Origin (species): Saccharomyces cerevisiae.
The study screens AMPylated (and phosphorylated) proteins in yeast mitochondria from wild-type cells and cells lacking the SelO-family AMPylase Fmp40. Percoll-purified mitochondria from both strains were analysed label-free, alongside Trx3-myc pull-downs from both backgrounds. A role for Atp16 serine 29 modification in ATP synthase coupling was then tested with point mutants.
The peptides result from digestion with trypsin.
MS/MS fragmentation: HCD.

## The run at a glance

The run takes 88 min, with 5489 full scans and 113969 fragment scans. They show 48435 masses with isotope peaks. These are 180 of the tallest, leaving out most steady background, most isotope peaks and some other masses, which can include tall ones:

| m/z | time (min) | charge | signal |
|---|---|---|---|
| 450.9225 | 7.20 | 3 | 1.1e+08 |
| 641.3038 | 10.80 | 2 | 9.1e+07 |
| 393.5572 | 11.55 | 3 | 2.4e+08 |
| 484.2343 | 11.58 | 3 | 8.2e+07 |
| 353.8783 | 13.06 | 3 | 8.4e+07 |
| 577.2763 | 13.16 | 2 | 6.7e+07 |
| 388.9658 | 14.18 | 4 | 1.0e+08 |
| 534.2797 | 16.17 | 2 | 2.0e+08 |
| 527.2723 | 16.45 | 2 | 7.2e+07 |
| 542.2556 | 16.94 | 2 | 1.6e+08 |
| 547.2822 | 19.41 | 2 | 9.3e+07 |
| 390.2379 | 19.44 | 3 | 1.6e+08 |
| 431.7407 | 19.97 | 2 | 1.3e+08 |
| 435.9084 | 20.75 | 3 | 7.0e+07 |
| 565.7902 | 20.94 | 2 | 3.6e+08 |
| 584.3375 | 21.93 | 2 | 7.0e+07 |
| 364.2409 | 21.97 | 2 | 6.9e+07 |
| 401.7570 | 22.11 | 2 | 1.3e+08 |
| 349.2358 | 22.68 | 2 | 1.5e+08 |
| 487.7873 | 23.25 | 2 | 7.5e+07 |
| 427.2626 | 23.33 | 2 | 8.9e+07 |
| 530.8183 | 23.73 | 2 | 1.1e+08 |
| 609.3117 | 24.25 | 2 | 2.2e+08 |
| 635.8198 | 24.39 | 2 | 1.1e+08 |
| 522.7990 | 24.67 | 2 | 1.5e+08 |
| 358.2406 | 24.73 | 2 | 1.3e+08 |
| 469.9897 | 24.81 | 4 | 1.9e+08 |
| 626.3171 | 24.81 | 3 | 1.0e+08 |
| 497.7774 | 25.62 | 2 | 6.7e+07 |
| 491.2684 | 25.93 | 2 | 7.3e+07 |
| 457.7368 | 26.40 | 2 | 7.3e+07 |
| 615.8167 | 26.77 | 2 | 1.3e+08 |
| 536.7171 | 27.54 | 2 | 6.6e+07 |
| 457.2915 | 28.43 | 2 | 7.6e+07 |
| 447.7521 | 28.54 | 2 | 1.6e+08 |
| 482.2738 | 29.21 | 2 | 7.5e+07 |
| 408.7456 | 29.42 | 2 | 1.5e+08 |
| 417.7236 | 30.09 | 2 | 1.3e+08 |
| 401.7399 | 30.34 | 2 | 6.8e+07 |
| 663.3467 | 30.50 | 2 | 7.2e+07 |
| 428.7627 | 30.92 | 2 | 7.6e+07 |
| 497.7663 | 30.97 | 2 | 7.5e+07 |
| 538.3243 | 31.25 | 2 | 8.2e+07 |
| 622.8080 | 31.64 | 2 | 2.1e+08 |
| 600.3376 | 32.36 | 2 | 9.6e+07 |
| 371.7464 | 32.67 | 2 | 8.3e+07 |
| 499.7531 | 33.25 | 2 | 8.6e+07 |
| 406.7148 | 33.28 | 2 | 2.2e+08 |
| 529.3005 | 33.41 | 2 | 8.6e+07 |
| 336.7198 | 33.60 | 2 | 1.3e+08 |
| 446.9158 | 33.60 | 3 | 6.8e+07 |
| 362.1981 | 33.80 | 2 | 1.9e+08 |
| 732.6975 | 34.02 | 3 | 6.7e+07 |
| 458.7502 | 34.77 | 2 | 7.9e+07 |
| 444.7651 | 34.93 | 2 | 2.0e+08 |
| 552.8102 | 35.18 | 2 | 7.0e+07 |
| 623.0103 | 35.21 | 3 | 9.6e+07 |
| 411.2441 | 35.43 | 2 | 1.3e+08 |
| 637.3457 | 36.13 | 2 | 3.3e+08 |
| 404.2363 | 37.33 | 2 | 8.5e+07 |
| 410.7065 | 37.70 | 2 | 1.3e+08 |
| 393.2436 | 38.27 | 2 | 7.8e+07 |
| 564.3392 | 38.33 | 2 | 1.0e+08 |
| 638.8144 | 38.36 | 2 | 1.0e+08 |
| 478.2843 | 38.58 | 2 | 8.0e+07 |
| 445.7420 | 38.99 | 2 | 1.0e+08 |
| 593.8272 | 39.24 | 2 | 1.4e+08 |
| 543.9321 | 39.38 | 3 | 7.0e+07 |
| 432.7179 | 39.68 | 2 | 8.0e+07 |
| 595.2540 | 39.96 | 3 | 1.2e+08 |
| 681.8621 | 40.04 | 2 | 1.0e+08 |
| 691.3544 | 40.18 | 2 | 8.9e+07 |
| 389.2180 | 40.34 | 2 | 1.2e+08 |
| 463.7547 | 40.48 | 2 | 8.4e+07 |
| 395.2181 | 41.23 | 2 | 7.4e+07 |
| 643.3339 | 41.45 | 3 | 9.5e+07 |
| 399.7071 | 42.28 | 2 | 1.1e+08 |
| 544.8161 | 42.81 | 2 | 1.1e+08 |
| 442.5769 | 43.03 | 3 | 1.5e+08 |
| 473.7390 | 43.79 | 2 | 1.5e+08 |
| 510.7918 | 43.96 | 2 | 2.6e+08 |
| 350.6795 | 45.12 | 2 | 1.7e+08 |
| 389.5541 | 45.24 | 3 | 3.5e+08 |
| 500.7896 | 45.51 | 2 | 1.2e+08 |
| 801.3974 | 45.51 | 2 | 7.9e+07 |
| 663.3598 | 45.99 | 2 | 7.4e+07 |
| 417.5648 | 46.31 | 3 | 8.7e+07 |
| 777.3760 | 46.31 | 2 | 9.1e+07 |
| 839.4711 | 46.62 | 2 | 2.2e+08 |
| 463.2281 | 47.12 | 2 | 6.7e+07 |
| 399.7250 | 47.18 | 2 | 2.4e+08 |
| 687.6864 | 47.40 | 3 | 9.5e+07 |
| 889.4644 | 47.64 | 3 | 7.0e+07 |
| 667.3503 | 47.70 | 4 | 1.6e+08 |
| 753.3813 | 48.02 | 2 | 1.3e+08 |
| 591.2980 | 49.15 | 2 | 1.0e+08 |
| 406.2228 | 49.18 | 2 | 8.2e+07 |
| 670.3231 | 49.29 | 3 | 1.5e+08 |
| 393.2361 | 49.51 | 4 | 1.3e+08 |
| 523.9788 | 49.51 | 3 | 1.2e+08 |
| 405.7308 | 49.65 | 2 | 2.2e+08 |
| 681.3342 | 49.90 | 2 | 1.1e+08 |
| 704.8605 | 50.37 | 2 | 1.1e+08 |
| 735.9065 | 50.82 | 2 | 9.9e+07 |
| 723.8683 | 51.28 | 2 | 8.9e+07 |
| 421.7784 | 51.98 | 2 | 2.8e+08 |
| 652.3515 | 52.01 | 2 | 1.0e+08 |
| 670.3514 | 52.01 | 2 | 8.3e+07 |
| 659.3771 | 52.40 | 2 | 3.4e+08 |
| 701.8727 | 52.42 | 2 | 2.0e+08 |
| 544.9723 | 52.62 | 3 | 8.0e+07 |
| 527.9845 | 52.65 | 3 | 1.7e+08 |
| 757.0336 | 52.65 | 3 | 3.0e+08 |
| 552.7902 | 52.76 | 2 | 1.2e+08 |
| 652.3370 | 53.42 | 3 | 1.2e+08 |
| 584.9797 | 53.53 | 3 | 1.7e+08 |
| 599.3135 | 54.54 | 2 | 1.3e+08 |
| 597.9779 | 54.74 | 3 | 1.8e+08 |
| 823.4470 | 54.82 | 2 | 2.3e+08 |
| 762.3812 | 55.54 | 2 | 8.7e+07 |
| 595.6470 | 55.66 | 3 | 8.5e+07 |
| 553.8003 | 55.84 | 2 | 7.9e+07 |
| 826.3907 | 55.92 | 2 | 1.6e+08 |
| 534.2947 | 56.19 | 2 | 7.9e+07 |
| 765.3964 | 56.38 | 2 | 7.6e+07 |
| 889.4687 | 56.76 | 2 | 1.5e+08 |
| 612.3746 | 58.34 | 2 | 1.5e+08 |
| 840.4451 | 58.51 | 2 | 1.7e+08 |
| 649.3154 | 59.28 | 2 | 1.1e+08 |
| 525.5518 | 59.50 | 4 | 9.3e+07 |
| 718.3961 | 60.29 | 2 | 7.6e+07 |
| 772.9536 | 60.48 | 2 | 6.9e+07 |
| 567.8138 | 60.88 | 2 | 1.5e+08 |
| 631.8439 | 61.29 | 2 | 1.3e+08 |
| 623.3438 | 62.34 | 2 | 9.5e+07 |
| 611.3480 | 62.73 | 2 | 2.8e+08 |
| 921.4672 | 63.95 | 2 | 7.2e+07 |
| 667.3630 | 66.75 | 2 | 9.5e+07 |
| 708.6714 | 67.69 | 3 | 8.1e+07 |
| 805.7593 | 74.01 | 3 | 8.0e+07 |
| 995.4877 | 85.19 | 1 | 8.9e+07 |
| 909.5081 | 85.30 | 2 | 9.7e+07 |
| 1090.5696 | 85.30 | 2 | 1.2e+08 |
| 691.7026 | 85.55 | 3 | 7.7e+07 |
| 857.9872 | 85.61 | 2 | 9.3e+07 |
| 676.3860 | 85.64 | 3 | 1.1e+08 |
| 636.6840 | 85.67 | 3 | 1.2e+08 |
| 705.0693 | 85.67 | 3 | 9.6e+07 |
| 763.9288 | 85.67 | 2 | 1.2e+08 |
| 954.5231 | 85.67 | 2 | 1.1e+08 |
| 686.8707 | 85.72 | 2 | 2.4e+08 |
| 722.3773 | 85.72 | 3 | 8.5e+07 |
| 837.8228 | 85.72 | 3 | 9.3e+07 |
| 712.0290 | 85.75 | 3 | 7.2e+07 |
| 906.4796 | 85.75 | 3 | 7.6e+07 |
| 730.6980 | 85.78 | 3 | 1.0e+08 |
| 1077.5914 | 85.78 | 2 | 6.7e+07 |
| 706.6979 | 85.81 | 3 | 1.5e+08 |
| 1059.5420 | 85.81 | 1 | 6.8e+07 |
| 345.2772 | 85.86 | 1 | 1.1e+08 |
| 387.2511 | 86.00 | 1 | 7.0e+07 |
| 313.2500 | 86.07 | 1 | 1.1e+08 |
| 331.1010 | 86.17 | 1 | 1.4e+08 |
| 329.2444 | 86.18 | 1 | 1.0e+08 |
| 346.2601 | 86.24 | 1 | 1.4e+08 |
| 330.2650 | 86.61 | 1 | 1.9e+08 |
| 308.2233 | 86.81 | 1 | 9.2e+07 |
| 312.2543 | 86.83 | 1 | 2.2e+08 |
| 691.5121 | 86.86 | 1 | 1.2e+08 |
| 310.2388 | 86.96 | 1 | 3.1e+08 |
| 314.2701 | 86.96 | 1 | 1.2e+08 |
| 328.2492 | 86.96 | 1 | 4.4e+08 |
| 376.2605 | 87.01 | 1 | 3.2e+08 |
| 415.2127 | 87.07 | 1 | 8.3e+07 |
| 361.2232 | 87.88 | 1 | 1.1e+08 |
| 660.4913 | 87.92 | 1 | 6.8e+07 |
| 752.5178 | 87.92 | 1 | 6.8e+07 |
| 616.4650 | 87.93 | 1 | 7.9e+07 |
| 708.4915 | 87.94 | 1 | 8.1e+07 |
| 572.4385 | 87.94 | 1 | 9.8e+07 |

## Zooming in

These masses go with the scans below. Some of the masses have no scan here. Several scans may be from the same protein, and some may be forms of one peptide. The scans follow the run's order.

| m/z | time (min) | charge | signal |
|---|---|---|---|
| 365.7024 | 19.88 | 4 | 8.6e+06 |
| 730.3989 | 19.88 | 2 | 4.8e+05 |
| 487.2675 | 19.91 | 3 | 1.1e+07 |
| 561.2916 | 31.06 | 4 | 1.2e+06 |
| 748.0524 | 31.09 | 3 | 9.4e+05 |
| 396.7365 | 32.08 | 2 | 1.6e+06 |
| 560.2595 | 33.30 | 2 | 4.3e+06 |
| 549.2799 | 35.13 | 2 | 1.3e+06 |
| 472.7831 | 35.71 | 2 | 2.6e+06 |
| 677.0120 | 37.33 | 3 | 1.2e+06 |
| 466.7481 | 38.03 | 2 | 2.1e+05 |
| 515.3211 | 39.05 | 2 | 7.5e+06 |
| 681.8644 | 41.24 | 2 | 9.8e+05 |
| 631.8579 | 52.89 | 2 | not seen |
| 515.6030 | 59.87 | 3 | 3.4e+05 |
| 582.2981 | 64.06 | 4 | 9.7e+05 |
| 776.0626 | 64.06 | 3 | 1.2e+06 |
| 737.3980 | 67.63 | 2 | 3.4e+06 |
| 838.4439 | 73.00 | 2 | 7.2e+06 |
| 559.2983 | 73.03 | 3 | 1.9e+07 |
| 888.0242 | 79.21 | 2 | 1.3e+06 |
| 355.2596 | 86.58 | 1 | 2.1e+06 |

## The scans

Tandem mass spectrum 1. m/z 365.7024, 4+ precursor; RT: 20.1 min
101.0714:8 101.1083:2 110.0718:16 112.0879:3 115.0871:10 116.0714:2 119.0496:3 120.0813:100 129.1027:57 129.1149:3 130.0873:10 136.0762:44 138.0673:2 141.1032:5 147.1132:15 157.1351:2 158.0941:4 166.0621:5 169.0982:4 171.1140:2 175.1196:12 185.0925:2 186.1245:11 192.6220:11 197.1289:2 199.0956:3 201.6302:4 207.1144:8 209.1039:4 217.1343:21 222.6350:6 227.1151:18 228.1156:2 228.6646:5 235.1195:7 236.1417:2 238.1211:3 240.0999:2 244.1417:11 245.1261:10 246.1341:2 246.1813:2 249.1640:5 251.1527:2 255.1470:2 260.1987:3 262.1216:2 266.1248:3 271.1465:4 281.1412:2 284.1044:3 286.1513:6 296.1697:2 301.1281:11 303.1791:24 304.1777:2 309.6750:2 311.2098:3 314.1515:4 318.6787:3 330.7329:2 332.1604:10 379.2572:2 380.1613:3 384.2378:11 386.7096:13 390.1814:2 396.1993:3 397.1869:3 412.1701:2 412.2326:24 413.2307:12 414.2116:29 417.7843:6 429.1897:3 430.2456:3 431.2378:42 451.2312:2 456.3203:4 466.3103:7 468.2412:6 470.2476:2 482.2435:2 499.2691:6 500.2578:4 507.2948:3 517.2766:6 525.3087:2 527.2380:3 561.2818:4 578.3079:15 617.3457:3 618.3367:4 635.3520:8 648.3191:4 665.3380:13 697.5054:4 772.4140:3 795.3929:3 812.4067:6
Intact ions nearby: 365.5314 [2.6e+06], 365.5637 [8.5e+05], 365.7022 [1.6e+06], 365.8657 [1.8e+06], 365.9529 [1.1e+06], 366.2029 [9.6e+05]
Best hit: SRPAIYHQFNVK
Chance of being right: 99%
What each peak is: 101.0714 [imm(Q)]; 101.1083 [imm(K)]; 110.0718 [imm(H)]; 112.0879 [imm(R-NH3)]; 120.0813 [imm(F)]; 129.1027 [y1-H2O+]; 129.1149 [imm(R)]; 130.0873 [y1-NH3+]; 136.0762 [imm(Y)]; 147.1132 [y1+]; 227.1151 [b2-NH3+]; 228.1156 [b2-NH3+ isotope]; 244.1417 [b2+]; 246.1813 [y2+]; 384.2378 [a4+]; 386.7096 [y6++]; 390.1814 [internal-QFN]; 412.2326 [b4+]; 414.2116 [internal-IYH]; 429.1897 [internal-YHQ]; 468.2412 [y7++]; 507.2948 [y4+]; 525.3087 [b5+]; 527.2380 [internal-HQFN]; 635.3520 [y5+]; 772.4140 [y6+]
Likely interfering peptide: GKPFSFQQR [z=3] - 175.1196 [y1+]; 186.1245 [b2+]; 303.1791 [y2+]; 430.2456 [b4+]; 431.2378 [y3+]; 517.2766 [b5+]; 578.3079 [y4+]; 665.3380 [y5+]; 812.4067 [y6+]

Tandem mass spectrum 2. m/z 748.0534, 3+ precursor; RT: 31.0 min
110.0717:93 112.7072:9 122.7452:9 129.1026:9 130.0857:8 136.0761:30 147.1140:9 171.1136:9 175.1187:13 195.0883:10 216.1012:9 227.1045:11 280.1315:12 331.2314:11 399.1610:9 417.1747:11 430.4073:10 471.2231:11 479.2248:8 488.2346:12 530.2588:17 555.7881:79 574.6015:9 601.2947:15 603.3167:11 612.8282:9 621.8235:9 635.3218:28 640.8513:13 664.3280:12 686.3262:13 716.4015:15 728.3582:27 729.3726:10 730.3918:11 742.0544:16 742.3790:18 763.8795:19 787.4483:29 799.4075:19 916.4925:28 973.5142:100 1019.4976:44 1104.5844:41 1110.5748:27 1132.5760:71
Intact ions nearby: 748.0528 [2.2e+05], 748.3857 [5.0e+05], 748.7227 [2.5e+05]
Best hit: GRQESQLYGLHGEAINSINR
Chance of being right: 99%
What each peak is: 110.0717 [imm(H)]; 136.0761 [imm(Y)]; 171.1136 [internal-GL]; 175.1187 [y1+]; 195.0883 [internal-HG]; 216.1012 [internal-SQ]; 471.2231 [b4+]; 555.7881 [y10++]; 603.3167 [y5+]; 635.3218 [b11++]; 640.8513 [y12++]; 686.3262 [b6+]; 716.4015 [y6+]; 728.3582 [b13++]; 742.0544 [precursor-H2O+++]; 742.3790 [precursor-NH3+++]; 763.8795 [b14++]; 787.4483 [y7+]; 799.4075 [b7+]; 916.4925 [y8+]; 973.5142 [y9+]; 1019.4976 [b9+]; 1104.5844 [a10+]; 1110.5748 [y10+]; 1132.5760 [b10+]

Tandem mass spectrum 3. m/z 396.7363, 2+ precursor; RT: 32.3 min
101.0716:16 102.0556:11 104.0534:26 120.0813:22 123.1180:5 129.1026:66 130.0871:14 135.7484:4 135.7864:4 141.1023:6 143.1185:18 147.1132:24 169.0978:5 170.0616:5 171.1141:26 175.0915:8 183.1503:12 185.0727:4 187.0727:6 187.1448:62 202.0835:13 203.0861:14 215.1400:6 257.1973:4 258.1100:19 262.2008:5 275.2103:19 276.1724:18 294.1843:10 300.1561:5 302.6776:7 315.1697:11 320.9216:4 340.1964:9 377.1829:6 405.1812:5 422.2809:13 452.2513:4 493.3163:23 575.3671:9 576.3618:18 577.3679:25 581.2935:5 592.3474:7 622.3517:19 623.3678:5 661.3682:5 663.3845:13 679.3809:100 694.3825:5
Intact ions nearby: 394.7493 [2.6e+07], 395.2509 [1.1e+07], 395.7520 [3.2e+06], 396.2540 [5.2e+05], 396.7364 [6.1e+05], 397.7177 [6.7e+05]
Best hit: LGEAFKK
Chance of being right: 99%
What each peak is: 102.0556 [imm(E)]; 120.0813 [imm(F)]; 129.1026 [y1-H2O+]; 130.0871 [y1-NH3+]; 143.1185 [a2+]; 147.1132 [y1+]; 171.1141 [b2+]; 187.0727 [internal-GE]; 257.1973 [y2-H2O+]; 258.1100 [internal-GEA]; 275.2103 [y2+]; 276.1724 [internal-FK]; 300.1561 [b3+]; 302.6776 [y5-H2O++]; 315.1697 [b6-NH3++]; 340.1964 [y6++]; 405.1812 [internal-GEAF]; 422.2809 [y3+]; 493.3163 [y4+]; 622.3517 [y5+]; 661.3682 [y6-H2O+]; 679.3809 [y6+]

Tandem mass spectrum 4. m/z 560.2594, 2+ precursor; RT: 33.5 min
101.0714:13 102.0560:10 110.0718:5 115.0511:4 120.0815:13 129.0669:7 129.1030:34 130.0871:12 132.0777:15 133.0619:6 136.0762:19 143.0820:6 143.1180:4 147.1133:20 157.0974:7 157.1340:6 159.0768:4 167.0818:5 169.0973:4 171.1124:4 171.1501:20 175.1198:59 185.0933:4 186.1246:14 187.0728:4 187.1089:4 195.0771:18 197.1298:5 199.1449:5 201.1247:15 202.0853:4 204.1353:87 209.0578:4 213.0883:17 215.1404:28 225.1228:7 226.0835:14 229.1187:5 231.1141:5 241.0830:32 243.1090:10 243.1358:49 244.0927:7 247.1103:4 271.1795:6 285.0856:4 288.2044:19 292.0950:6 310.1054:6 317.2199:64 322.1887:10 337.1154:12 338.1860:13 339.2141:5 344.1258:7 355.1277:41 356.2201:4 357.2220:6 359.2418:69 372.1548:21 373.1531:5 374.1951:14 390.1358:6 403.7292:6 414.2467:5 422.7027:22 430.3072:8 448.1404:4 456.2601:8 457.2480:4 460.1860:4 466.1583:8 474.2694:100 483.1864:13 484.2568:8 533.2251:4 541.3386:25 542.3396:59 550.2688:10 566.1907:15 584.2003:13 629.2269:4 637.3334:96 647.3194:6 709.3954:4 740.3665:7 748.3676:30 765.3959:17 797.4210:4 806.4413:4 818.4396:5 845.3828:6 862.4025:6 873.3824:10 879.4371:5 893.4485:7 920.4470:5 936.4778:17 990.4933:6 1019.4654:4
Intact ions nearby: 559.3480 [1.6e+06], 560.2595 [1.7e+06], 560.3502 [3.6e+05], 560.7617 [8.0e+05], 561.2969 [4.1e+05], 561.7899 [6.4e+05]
Best hit: [Gln->pyro-Glu]-QENQYDALR
Chance of being right: 99%
What each peak is: 101.0714 [imm(Q)]; 102.0560 [imm(E)]; 136.0762 [imm(Y)]; 175.1198 [y1+]; 213.0883 [a2+]; 241.0830 [b2+]; 271.1795 [y2-NH3+]; 288.2044 [y2+]; 337.1154 [b3-H2O+]; 355.1277 [b3+]; 359.2418 [y3+]; 372.1548 [internal-ENQ]; 374.1951 [y6-H2O++]; 456.2601 [y4-H2O+]; 466.1583 [b4-NH3+]; 474.2694 [y4+]; 483.1864 [b4+]; 629.2269 [b5-NH3+]; 637.3334 [y5+]; 748.3676 [y6-NH3+]; 765.3959 [y6+]; 862.4025 [y7-NH3+]; 879.4371 [y7+]

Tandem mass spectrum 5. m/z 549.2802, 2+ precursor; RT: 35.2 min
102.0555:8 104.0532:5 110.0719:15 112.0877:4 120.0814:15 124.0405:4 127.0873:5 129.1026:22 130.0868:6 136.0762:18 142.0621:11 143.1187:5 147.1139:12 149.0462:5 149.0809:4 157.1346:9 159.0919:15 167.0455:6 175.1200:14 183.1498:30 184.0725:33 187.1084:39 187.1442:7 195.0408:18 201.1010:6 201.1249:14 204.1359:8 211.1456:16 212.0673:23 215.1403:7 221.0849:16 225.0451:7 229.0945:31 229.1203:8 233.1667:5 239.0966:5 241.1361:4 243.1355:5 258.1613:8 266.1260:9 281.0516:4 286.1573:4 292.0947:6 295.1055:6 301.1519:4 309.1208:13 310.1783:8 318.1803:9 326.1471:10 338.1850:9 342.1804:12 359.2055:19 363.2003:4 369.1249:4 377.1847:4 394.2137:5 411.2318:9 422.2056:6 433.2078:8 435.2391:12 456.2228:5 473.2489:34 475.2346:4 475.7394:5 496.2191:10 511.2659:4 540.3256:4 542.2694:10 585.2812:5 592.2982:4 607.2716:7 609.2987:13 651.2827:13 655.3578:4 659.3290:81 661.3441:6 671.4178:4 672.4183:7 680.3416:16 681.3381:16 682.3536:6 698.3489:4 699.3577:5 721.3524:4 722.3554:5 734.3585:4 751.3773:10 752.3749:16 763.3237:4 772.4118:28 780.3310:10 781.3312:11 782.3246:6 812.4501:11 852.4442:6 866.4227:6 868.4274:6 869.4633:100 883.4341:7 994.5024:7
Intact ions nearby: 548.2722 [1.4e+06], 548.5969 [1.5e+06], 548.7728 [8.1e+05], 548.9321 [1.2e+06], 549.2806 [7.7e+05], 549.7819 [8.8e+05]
Best hit: NNPLWNPSR
Chance of being right: 99%
What each peak is: 112.0877 [imm(R-NH3)]; 159.0919 [imm(W)]; 175.1200 [y1+]; 201.1010 [a2+]; 212.0673 [b2-NH3+]; 229.0945 [b2+]; 309.1208 [b3-NH3+]; 326.1471 [b3+]; 342.1804 [y3-NH3+]; 359.2055 [y3+]; 422.2056 [b4-NH3+]; 435.2391 [y7++]; 456.2228 [y4-NH3+]; 473.2489 [y4+]; 511.2659 [internal-NPLW]; 659.3290 [y5+]; 772.4118 [y6+]; 852.4442 [y7-NH3+]; 869.4633 [y7+]

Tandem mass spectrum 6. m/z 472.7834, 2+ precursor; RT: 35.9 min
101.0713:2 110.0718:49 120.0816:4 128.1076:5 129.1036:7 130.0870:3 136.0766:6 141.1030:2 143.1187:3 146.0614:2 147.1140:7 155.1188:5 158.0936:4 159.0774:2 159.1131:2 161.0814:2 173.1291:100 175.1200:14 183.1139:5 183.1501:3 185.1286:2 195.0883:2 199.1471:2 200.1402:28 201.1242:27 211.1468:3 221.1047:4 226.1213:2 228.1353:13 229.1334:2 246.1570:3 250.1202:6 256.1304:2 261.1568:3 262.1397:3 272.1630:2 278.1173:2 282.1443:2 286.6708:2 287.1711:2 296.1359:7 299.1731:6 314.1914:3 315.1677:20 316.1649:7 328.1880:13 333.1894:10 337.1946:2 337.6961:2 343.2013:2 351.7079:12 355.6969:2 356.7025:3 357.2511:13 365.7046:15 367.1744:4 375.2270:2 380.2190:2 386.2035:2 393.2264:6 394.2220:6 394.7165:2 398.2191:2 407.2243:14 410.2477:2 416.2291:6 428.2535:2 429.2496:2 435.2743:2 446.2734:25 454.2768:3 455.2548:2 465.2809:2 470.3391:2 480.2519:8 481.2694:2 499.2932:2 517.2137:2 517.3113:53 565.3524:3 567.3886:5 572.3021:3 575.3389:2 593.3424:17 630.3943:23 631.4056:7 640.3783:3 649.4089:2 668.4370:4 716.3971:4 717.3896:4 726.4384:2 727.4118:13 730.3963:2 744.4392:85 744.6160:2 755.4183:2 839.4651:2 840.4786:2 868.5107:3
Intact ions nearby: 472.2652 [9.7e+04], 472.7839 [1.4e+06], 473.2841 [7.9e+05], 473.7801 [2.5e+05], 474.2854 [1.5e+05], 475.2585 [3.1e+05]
Best hit: SINLAISAR
Chance of being right: 99%
What each peak is: 158.0936 [y1-NH3+]; 159.0774 [internal-SA]; 173.1291 [a2+]; 175.1200 [y1+]; 183.1139 [b2-H2O+]; 185.1286 [internal-LA]; 200.1402 [internal-IN-CO]; 201.1242 [b2+]; 228.1353 [internal-IN]; 229.1334 [y2-NH3+]; 246.1570 [y2+]; 272.1630 [internal-AIS]; 287.1711 [a3+]; 299.1731 [internal-NLA]; 315.1677 [b3+]; 316.1649 [y3-NH3+]; 333.1894 [y3+]; 343.2013 [internal-AISA]; 428.2535 [b4+]; 429.2496 [y4-NH3+]; 446.2734 [y4+]; 499.2932 [b5+]; 517.3113 [y5+]; 630.3943 [y6+]; 727.4118 [y7-NH3+]; 744.4392 [y7+]

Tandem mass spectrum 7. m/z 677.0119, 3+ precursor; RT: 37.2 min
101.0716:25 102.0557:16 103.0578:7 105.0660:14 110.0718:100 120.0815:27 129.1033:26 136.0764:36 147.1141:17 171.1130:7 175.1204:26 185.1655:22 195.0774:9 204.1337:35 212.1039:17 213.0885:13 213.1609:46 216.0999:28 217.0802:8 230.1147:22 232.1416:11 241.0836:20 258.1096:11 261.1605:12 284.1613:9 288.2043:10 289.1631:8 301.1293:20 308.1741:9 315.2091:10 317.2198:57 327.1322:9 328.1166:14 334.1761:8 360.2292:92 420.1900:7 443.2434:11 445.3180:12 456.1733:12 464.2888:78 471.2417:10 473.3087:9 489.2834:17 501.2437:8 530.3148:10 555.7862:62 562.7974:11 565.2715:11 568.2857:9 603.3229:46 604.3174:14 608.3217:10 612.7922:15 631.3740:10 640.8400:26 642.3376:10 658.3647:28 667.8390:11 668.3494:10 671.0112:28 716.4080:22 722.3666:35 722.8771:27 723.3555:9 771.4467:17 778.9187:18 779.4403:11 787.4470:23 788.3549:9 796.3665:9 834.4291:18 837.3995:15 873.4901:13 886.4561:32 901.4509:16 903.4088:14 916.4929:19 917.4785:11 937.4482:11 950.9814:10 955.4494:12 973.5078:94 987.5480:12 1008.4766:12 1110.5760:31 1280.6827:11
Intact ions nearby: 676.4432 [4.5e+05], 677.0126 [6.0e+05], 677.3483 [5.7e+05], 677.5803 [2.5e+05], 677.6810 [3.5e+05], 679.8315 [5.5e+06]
Compared with scan 2, this peptide measures about 213.12 Da lighter. Shared peaks include that scan's y5+, y6+, y7+, y8+, y9+, y10+, y10++ and y12++.
Best hit: QESQLYGLHGEAINSINR
Chance of being right: 99%
What each peak is: 101.0716 [a1+]; 102.0557 [imm(E)]; 110.0718 [imm(H)]; 136.0764 [imm(Y)]; 171.1130 [internal-GL]; 175.1204 [y1+]; 216.0999 [internal-SQ]; 230.1147 [a2+]; 241.0836 [b2-NH3+]; 258.1096 [b2+]; 289.1631 [y2+]; 308.1741 [internal-GLH]; 327.1322 [b3-H2O+]; 328.1166 [b3-NH3+]; 334.1761 [internal-LYG]; 456.1733 [b4-NH3+]; 489.2834 [y4+]; 555.7862 [y10++]; 603.3229 [y5+]; 612.7922 [b11-H2O++]; 640.8400 [y12++]; 671.0112 [precursor-H2O+++]; 716.4080 [y6+]; 722.3666 [y13++]; 778.9187 [y14++]; 787.4470 [y7+]; 788.3549 [b7-H2O+]; 834.4291 [y15-NH3++]; 886.4561 [y16++]; 901.4509 [b8-H2O+]; 916.4929 [y8+]; 950.9814 [y17++]; 973.5078 [y9+]; 1110.5760 [y10+]; 1280.6827 [y12+]

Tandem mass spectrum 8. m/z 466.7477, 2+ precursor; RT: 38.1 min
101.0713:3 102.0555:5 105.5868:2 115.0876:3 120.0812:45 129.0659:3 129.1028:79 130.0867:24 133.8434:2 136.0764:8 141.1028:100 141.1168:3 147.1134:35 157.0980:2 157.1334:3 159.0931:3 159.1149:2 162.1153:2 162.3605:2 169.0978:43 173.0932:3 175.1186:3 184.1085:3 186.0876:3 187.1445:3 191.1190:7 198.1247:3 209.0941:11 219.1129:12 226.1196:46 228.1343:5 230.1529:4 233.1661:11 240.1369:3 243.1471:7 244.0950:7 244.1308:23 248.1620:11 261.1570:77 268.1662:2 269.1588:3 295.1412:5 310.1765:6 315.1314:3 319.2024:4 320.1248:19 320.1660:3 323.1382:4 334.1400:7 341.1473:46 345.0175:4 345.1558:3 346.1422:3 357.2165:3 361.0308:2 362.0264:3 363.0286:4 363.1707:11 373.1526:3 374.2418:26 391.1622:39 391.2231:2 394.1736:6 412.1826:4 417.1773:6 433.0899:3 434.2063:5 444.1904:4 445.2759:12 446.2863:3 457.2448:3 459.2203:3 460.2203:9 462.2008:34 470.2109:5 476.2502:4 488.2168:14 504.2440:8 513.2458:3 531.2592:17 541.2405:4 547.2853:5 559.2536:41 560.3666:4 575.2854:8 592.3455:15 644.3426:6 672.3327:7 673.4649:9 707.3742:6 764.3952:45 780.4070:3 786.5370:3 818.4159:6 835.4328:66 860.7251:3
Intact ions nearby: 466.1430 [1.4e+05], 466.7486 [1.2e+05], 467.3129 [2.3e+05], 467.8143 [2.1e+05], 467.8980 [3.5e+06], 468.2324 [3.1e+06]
Best hit: PAGDFAINK
Chance of being right: 99%
What each peak is: 101.0713 [internal-AG-CO]; 120.0812 [imm(F)]; 129.0659 [internal-AG]; 129.1028 [y1-H2O+]; 130.0867 [y1-NH3+]; 141.1028 [a2+]; 147.1134 [y1+]; 169.0978 [b2+]; 191.1190 [internal-FA-CO]; 198.1247 [a3+]; 219.1129 [internal-FA]; 226.1196 [b3+]; 228.1343 [internal-IN]; 243.1471 [y2-H2O+]; 244.0950 [internal-AGD]; 244.1308 [y2-NH3+]; 261.1570 [y2+]; 320.1248 [internal-GDF]; 323.1382 [b4-H2O+]; 334.1400 [internal-DFA]; 341.1473 [b4+]; 357.2165 [y3-NH3+]; 374.2418 [y3+]; 391.1622 [internal-AGDF]; 445.2759 [y4+]; 460.2203 [a5+]; 488.2168 [b5+]; 531.2592 [a6+]; 541.2405 [b6-H2O+]; 559.2536 [b6+]; 592.3455 [y5+]; 644.3426 [a7+]; 672.3327 [b7+]; 707.3742 [y6+]; 764.3952 [y7+]; 835.4328 [y8+]

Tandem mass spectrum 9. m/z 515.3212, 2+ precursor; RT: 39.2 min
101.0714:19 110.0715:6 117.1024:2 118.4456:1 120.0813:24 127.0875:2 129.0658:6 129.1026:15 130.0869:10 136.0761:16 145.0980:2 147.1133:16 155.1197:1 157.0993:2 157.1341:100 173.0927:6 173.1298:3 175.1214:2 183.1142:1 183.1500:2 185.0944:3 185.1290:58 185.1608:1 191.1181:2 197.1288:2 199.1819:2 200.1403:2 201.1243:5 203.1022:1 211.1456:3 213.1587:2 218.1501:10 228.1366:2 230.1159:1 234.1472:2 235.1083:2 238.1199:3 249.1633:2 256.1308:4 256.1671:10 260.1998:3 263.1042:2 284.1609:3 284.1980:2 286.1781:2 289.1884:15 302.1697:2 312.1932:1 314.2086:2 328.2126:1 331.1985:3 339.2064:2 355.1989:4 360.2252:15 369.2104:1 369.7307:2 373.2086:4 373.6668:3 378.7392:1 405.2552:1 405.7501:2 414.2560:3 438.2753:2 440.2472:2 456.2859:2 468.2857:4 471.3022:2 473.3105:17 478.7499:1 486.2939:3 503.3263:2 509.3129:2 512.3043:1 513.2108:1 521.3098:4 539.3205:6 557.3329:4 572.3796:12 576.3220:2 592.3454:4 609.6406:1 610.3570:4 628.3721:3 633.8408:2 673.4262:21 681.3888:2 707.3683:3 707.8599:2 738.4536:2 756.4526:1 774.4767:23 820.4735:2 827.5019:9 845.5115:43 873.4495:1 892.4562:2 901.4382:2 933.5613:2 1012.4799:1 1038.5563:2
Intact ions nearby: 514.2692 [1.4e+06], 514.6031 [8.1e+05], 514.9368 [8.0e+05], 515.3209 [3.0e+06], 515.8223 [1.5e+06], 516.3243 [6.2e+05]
Best hit: ALATTVLAAAK
Chance of being right: 99%
What each peak is: 129.1026 [y1-H2O+]; 130.0869 [y1-NH3+]; 145.0980 [internal-AT-CO]; 147.1133 [y1+]; 157.1341 [a2+]; 173.0927 [internal-AT]; 185.0944 [internal-TT-H2O]; 185.1290 [b2+]; 200.1403 [y2-H2O+]; 201.1243 [y2-NH3+]; 203.1022 [internal-TT]; 213.1587 [internal-VL]; 218.1501 [y2+]; 256.1671 [b3+]; 284.1609 [internal-TTV-H2O]; 284.1980 [internal-VLA]; 286.1781 [internal-LAT]; 289.1884 [y3+]; 302.1697 [internal-TTV]; 314.2086 [internal-TVL]; 328.2126 [y7-H2O++]; 339.2064 [b4-H2O+]; 360.2252 [y4+]; 373.2086 [internal-ATTV]; 378.7392 [y8-H2O++]; 414.2560 [y9-H2O++]; 456.2859 [y5-NH3+]; 473.3105 [y5+]; 539.3205 [b6-H2O+]; 557.3329 [b6+]; 572.3796 [y6+]; 673.4262 [y7+]; 774.4767 [y8+]; 827.5019 [y9-H2O+]; 845.5115 [y9+]

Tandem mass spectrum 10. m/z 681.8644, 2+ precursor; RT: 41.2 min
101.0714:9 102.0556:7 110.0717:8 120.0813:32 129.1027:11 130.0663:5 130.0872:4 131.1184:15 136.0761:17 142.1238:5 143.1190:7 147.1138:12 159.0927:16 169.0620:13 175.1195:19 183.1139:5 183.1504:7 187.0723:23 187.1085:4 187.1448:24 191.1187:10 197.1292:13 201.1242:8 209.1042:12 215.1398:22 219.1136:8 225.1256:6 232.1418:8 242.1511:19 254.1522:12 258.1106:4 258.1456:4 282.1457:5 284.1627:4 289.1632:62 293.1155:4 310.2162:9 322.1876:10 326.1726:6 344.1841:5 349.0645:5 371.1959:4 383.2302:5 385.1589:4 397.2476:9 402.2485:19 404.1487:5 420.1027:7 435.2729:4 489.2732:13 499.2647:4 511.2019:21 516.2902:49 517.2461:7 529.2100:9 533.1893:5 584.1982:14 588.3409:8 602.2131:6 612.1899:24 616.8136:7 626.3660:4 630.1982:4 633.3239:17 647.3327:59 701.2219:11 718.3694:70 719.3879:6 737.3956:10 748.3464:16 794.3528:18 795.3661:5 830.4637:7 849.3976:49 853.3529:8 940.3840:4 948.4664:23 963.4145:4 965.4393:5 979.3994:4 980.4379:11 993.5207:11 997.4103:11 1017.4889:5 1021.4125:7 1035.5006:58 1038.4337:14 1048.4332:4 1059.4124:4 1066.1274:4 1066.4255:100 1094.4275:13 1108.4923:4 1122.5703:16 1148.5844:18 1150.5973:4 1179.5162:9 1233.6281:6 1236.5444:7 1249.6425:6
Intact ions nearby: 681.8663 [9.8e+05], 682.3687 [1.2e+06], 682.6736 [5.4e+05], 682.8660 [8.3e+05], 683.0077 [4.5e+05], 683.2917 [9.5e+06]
Best hit: LTISVTDTEVER
Chance of being right: 99%
What each peak is: 102.0556 [imm(E)]; 175.1195 [y1+]; 187.1448 [a2+]; 197.1292 [b2-H2O+]; 215.1398 [b2+]; 310.2162 [b3-H2O+]; 397.2476 [b4-H2O+]; 633.3239 [y5+]; 748.3464 [y6+]; 849.3976 [y7+]; 948.4664 [y8+]; 1017.4889 [y9-H2O+]; 1035.5006 [y9+]; 1148.5844 [y10+]; 1249.6425 [y11+]
Likely interfering peptide: IQEYELVNVEK [z=2] - 147.1138 [y1+]; 242.1511 [b2+]; 371.1959 [b3+]; 588.3409 [y5+]; 830.4637 [y7+]; 1122.5703 [y9+]

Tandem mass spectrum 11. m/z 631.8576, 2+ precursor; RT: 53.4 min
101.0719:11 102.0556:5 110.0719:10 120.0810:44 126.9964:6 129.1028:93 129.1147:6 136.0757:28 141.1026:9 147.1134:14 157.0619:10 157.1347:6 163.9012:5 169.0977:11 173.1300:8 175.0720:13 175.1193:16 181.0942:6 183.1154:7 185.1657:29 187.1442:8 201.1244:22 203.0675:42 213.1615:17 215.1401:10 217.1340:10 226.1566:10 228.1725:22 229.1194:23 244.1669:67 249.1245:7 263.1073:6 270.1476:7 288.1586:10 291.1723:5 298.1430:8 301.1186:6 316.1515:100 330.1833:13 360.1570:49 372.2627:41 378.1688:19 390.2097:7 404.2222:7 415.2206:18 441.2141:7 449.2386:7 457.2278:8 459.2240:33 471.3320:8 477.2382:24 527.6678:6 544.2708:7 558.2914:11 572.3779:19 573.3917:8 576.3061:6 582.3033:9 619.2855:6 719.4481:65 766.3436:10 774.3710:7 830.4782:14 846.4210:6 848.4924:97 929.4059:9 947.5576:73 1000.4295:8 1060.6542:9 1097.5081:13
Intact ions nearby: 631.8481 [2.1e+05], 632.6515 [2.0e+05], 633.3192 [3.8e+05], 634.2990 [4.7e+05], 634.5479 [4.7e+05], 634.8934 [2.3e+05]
Best hit: SDIVEFTVKPK
Chance of being right: 99%
What each peak is: 102.0556 [imm(E)]; 120.0810 [imm(F)]; 129.1028 [y1-H2O+]; 147.1134 [y1+]; 173.1300 [internal-TV-CO]; 175.0720 [a2+]; 183.1154 [internal-TV-H2O]; 185.1657 [internal-IV-CO]; 201.1244 [internal-TV]; 203.0675 [b2+]; 213.1615 [internal-IV]; 226.1566 [y2-H2O+]; 228.1725 [internal-VK]; 229.1194 [internal-DI]; 244.1669 [y2+]; 249.1245 [internal-FT]; 288.1586 [a3+]; 298.1430 [b3-H2O+]; 316.1515 [b3+]; 360.1570 [internal-EFT-H2O]; 372.2627 [y3+]; 378.1688 [internal-EFT]; 415.2206 [b4+]; 471.3320 [y4+]; 477.2382 [internal-VEFT]; 572.3779 [y5+]; 719.4481 [y6+]; 774.3710 [b7-H2O+]; 830.4782 [y7-H2O+]; 848.4924 [y7+]; 947.5576 [y8+]; 1060.6542 [y9+]

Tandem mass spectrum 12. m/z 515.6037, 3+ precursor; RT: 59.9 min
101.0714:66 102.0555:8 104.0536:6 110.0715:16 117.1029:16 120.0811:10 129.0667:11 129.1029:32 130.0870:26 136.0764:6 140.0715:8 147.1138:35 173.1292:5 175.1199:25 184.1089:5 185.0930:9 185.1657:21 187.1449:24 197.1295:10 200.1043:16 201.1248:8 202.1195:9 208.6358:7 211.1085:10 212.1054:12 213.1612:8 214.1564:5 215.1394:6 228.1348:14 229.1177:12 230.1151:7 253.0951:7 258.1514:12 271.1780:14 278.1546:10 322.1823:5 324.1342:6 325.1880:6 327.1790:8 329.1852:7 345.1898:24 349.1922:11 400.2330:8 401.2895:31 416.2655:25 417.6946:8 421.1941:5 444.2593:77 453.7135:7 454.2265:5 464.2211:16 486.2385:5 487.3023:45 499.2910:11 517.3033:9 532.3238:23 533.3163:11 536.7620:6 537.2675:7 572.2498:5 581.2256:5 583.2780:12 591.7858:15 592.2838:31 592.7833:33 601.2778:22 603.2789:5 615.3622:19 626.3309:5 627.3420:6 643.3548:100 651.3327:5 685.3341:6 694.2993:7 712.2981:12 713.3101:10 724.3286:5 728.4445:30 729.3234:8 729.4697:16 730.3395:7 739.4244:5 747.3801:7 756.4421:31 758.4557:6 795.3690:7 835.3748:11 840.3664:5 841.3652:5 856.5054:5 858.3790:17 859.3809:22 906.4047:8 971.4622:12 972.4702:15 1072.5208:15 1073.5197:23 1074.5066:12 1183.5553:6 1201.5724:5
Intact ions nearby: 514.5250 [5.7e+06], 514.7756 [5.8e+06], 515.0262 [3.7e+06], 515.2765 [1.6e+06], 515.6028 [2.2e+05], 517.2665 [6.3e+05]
Best hit: unidentified

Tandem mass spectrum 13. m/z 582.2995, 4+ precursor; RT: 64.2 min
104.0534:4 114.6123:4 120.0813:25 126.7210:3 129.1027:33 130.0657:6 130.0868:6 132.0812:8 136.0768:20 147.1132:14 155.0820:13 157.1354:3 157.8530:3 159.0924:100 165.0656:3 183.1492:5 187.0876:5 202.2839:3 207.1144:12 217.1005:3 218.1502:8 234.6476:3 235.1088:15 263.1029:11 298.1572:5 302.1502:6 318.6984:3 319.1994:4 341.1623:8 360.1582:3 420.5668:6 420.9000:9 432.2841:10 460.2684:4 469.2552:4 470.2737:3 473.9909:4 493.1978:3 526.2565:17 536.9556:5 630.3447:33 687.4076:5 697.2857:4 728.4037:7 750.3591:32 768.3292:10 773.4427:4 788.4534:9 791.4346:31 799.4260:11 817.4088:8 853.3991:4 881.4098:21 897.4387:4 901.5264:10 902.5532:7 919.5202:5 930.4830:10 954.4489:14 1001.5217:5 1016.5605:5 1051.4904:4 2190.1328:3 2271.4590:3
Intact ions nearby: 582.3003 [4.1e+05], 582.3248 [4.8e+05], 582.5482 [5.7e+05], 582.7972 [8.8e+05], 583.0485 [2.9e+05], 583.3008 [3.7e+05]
Best hit: KM[Oxidation]YEEALWPGWKPFDITAK
Chance of being right: 99%
What each peak is: 104.0534 [imm(M)]; 120.0813 [imm(F)]; 129.1027 [y1-H2O+]; 130.0868 [y1-NH3+]; 136.0768 [imm(Y)]; 147.1132 [y1+]; 155.0820 [internal-PG]; 159.0924 [imm(W)]; 218.1502 [y2+]; 235.1088 [internal-FD-CO]; 263.1029 [internal-FD]; 319.1994 [y3+]; 341.1623 [internal-WPG]; 360.1582 [internal-PFD]; 420.5668 [y11+++]; 432.2841 [y4+]; 460.2684 [y8++]; 469.2552 [internal-PGWK]; 493.1978 [internal-YEEA]; 630.3447 [y11++]; 697.2857 [b5+]; 768.3292 [b6+]; 791.4346 [y7+]; 817.4088 [b7-CH4SO+]; 881.4098 [b7+]; 901.5264 [y8-H2O+]; 919.5202 [y8+]

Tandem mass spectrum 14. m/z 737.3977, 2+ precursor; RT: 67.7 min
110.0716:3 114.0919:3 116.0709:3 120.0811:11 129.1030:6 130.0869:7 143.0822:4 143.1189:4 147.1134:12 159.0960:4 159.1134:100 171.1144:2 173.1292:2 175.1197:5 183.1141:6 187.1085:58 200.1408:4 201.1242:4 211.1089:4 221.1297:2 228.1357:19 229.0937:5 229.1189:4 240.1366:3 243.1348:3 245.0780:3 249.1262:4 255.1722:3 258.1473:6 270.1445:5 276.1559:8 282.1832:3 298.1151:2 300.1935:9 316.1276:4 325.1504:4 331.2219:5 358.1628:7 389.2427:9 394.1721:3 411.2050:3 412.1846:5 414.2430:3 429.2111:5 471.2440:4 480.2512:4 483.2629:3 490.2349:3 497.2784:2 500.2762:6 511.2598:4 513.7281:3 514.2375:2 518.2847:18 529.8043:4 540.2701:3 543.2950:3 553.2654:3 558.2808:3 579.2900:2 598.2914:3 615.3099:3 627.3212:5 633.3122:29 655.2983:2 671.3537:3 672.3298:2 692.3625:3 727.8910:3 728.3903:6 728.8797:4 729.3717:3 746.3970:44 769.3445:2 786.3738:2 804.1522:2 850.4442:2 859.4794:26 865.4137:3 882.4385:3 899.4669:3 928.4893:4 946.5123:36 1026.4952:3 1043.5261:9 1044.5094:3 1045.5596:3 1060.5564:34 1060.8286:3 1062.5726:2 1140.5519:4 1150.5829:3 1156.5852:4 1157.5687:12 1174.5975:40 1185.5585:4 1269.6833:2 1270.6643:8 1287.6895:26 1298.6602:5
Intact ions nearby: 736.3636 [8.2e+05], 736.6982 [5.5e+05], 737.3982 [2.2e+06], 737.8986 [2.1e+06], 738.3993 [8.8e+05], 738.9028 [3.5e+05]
Best hit: SVLNNSLLDELEK
Chance of being right: 99%
What each peak is: 129.1030 [y1-H2O+]; 130.0869 [y1-NH3+]; 147.1134 [y1+]; 159.1134 [a2+]; 173.1292 [internal-SL-CO]; 183.1141 [internal-SL-H2O]; 187.1085 [b2+]; 200.1408 [internal-LN-CO]; 201.1242 [internal-SL]; 228.1357 [internal-LN]; 229.0937 [internal-NN]; 229.1189 [internal-LD]; 243.1348 [internal-EL]; 245.0780 [internal-DE]; 258.1473 [y2-H2O+]; 276.1559 [y2+]; 282.1832 [b3-H2O+]; 298.1151 [internal-NNS-H2O]; 300.1935 [b3+]; 316.1276 [internal-NNS]; 358.1628 [internal-LDE]; 389.2427 [y3+]; 429.2111 [internal-LNNS]; 471.2440 [internal-LLDE]; 500.2762 [y4-H2O+]; 518.2847 [y4+]; 579.2900 [y10-NH3++]; 598.2914 [b6-NH3+]; 615.3099 [b6+]; 633.3122 [y5+]; 728.3903 [b7+]; 728.8797 [precursor-NH3++]; 729.3717 [y6-NH3+]; 746.3970 [y6+]; 859.4794 [y7+]; 946.5123 [y8+]; 1043.5261 [y9-NH3+]; 1060.5564 [y9+]; 1156.5852 [y10-H2O+]; 1157.5687 [y10-NH3+]; 1174.5975 [y10+]; 1269.6833 [y11-H2O+]; 1270.6643 [y11-NH3+]; 1287.6895 [y11+]

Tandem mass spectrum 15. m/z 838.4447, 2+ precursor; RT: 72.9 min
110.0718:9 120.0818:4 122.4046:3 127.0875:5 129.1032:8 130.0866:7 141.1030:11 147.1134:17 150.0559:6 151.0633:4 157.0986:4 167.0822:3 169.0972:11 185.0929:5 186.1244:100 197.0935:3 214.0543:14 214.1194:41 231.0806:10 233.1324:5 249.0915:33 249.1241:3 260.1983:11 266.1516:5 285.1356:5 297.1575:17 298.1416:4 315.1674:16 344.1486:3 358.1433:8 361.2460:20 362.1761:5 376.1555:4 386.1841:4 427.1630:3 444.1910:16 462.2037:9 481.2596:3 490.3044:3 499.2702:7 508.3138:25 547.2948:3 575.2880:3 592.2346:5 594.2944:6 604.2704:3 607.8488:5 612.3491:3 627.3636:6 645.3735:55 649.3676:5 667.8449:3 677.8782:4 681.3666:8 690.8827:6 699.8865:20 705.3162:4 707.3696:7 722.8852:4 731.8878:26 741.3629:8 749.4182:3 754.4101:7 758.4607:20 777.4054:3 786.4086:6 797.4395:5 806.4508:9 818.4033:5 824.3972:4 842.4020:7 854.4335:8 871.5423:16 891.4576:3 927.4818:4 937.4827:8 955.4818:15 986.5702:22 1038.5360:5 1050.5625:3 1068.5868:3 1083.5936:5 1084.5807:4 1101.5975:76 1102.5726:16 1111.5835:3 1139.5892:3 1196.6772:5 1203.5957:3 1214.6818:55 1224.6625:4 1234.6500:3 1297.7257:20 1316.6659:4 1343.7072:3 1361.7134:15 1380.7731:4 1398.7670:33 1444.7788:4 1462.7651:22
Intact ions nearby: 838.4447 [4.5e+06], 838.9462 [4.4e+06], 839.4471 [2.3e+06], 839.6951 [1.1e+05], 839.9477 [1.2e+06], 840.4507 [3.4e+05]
Best hit: NVTM[Oxidation]IDDLIHFTLK
Chance of being right: 99%
What each peak is: 110.0718 [imm(H)]; 120.0818 [imm(F)]; 129.1032 [y1-H2O+]; 130.0866 [y1-NH3+]; 147.1134 [y1+]; 186.1244 [a2+]; 197.0935 [b2-NH3+]; 214.1194 [b2+]; 231.0806 [internal-TM[Oxidation]-H2O]; 249.0915 [internal-TM[Oxidation]]; 249.1241 [internal-FT]; 260.1983 [y2+]; 285.1356 [internal-HF]; 297.1575 [b3-H2O+]; 298.1416 [b3-NH3+]; 315.1674 [b3+]; 344.1486 [internal-IDD]; 361.2460 [y3+]; 362.1761 [internal-TM[Oxidation]I]; 376.1555 [internal-M[Oxidation]ID]; 386.1841 [internal-HFT]; 444.1910 [b4-H2O+]; 462.2037 [b4+]; 490.3044 [y4-H2O+]; 499.2702 [internal-IHFT]; 508.3138 [y4+]; 547.2948 [a5+]; 575.2880 [b5+]; 607.8488 [y10++]; 627.3636 [y5-H2O+]; 645.3735 [y5+]; 649.3676 [y11-CH4SO++]; 681.3666 [y11++]; 699.8865 [y12-CH4SO++]; 722.8852 [y12-H2O++]; 731.8878 [y12++]; 758.4607 [y6+]; 854.4335 [b8-CH4SO+]; 871.5423 [y7+]; 986.5702 [y8+]; 1083.5936 [y9-H2O+]; 1084.5807 [y9-NH3+]; 1101.5975 [y9+]; 1196.6772 [y10-H2O+]; 1214.6818 [y10+]; 1297.7257 [y11-CH4SO+]; 1343.7072 [y11-H2O+]; 1361.7134 [y11+]; 1398.7670 [y12-CH4SO+]; 1462.7651 [y12+]

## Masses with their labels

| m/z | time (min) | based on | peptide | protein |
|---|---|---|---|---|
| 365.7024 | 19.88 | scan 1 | SRPAIYHQFNVK | MRPL36 |
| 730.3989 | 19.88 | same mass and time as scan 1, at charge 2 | SRPAIYHQFNVK | MRPL36 |
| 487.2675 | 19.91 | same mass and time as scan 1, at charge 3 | SRPAIYHQFNVK | MRPL36 |
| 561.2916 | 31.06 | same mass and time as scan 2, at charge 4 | GRQESQLYGLHGEAINSINR | BNA4 |
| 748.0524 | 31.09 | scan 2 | GRQESQLYGLHGEAINSINR | BNA4 |
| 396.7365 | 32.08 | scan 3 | LGEAFKK | COR1 |
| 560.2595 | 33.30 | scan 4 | [Gln->pyro-Glu]-QENQYDALR | YHB1 |
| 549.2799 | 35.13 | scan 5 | NNPLWNPSR | MRPL36 |
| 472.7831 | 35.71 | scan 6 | SINLAISAR | BNA4 |
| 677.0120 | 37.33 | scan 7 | QESQLYGLHGEAINSINR | BNA4 |
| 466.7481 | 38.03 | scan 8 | PAGDFAINK | YHB1 |
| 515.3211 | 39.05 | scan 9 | ALATTVLAAAK | YHB1 |
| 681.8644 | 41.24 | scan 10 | LTISVTDTEVER | COR1 |
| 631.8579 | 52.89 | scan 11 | SDIVEFTVKPK | YHB1 |
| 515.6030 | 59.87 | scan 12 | not assigned | - |
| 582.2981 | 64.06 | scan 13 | KM[Oxidation]YEEALWPGWKPFDITAK | YHB1 |
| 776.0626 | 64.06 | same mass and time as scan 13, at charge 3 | KM[Oxidation]YEEALWPGWKPFDITAK | YHB1 |
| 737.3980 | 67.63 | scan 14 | SVLNNSLLDELEK | BNA4 |
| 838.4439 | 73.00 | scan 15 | NVTM[Oxidation]IDDLIHFTLK | COR1 |
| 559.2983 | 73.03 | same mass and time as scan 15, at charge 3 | NVTM[Oxidation]IDDLIHFTLK | COR1 |
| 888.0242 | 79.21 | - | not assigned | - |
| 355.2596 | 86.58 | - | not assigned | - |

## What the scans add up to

- Scans 1 and 5: 2 peptides of Large ribosomal subunit protein bL31m (MRPL36, P36531). These scans cover residues 37-48 and 76-84 of its 177 residues.
- Scans 2, 6, 7 and 14: 4 peptides of Kynurenine 3-monooxygenase (BNA4, P38169). These scans cover residues 49-57 and 90-122 of its 460 residues.
- Scans 3, 10 and 15: 3 peptides of Cytochrome b-c1 complex subunit 1, mitochondrial (COR1, P07256). These scans cover residues 336-349, 354-365 and 403-409 of its 457 residues.
- Scans 4, 8, 9, 11 and 13: 5 peptides of Flavohemoprotein (YHB1, P39676). These scans cover residues 56-66, 139-157, 162-172, 199-207 and 257-265 of its 399 residues.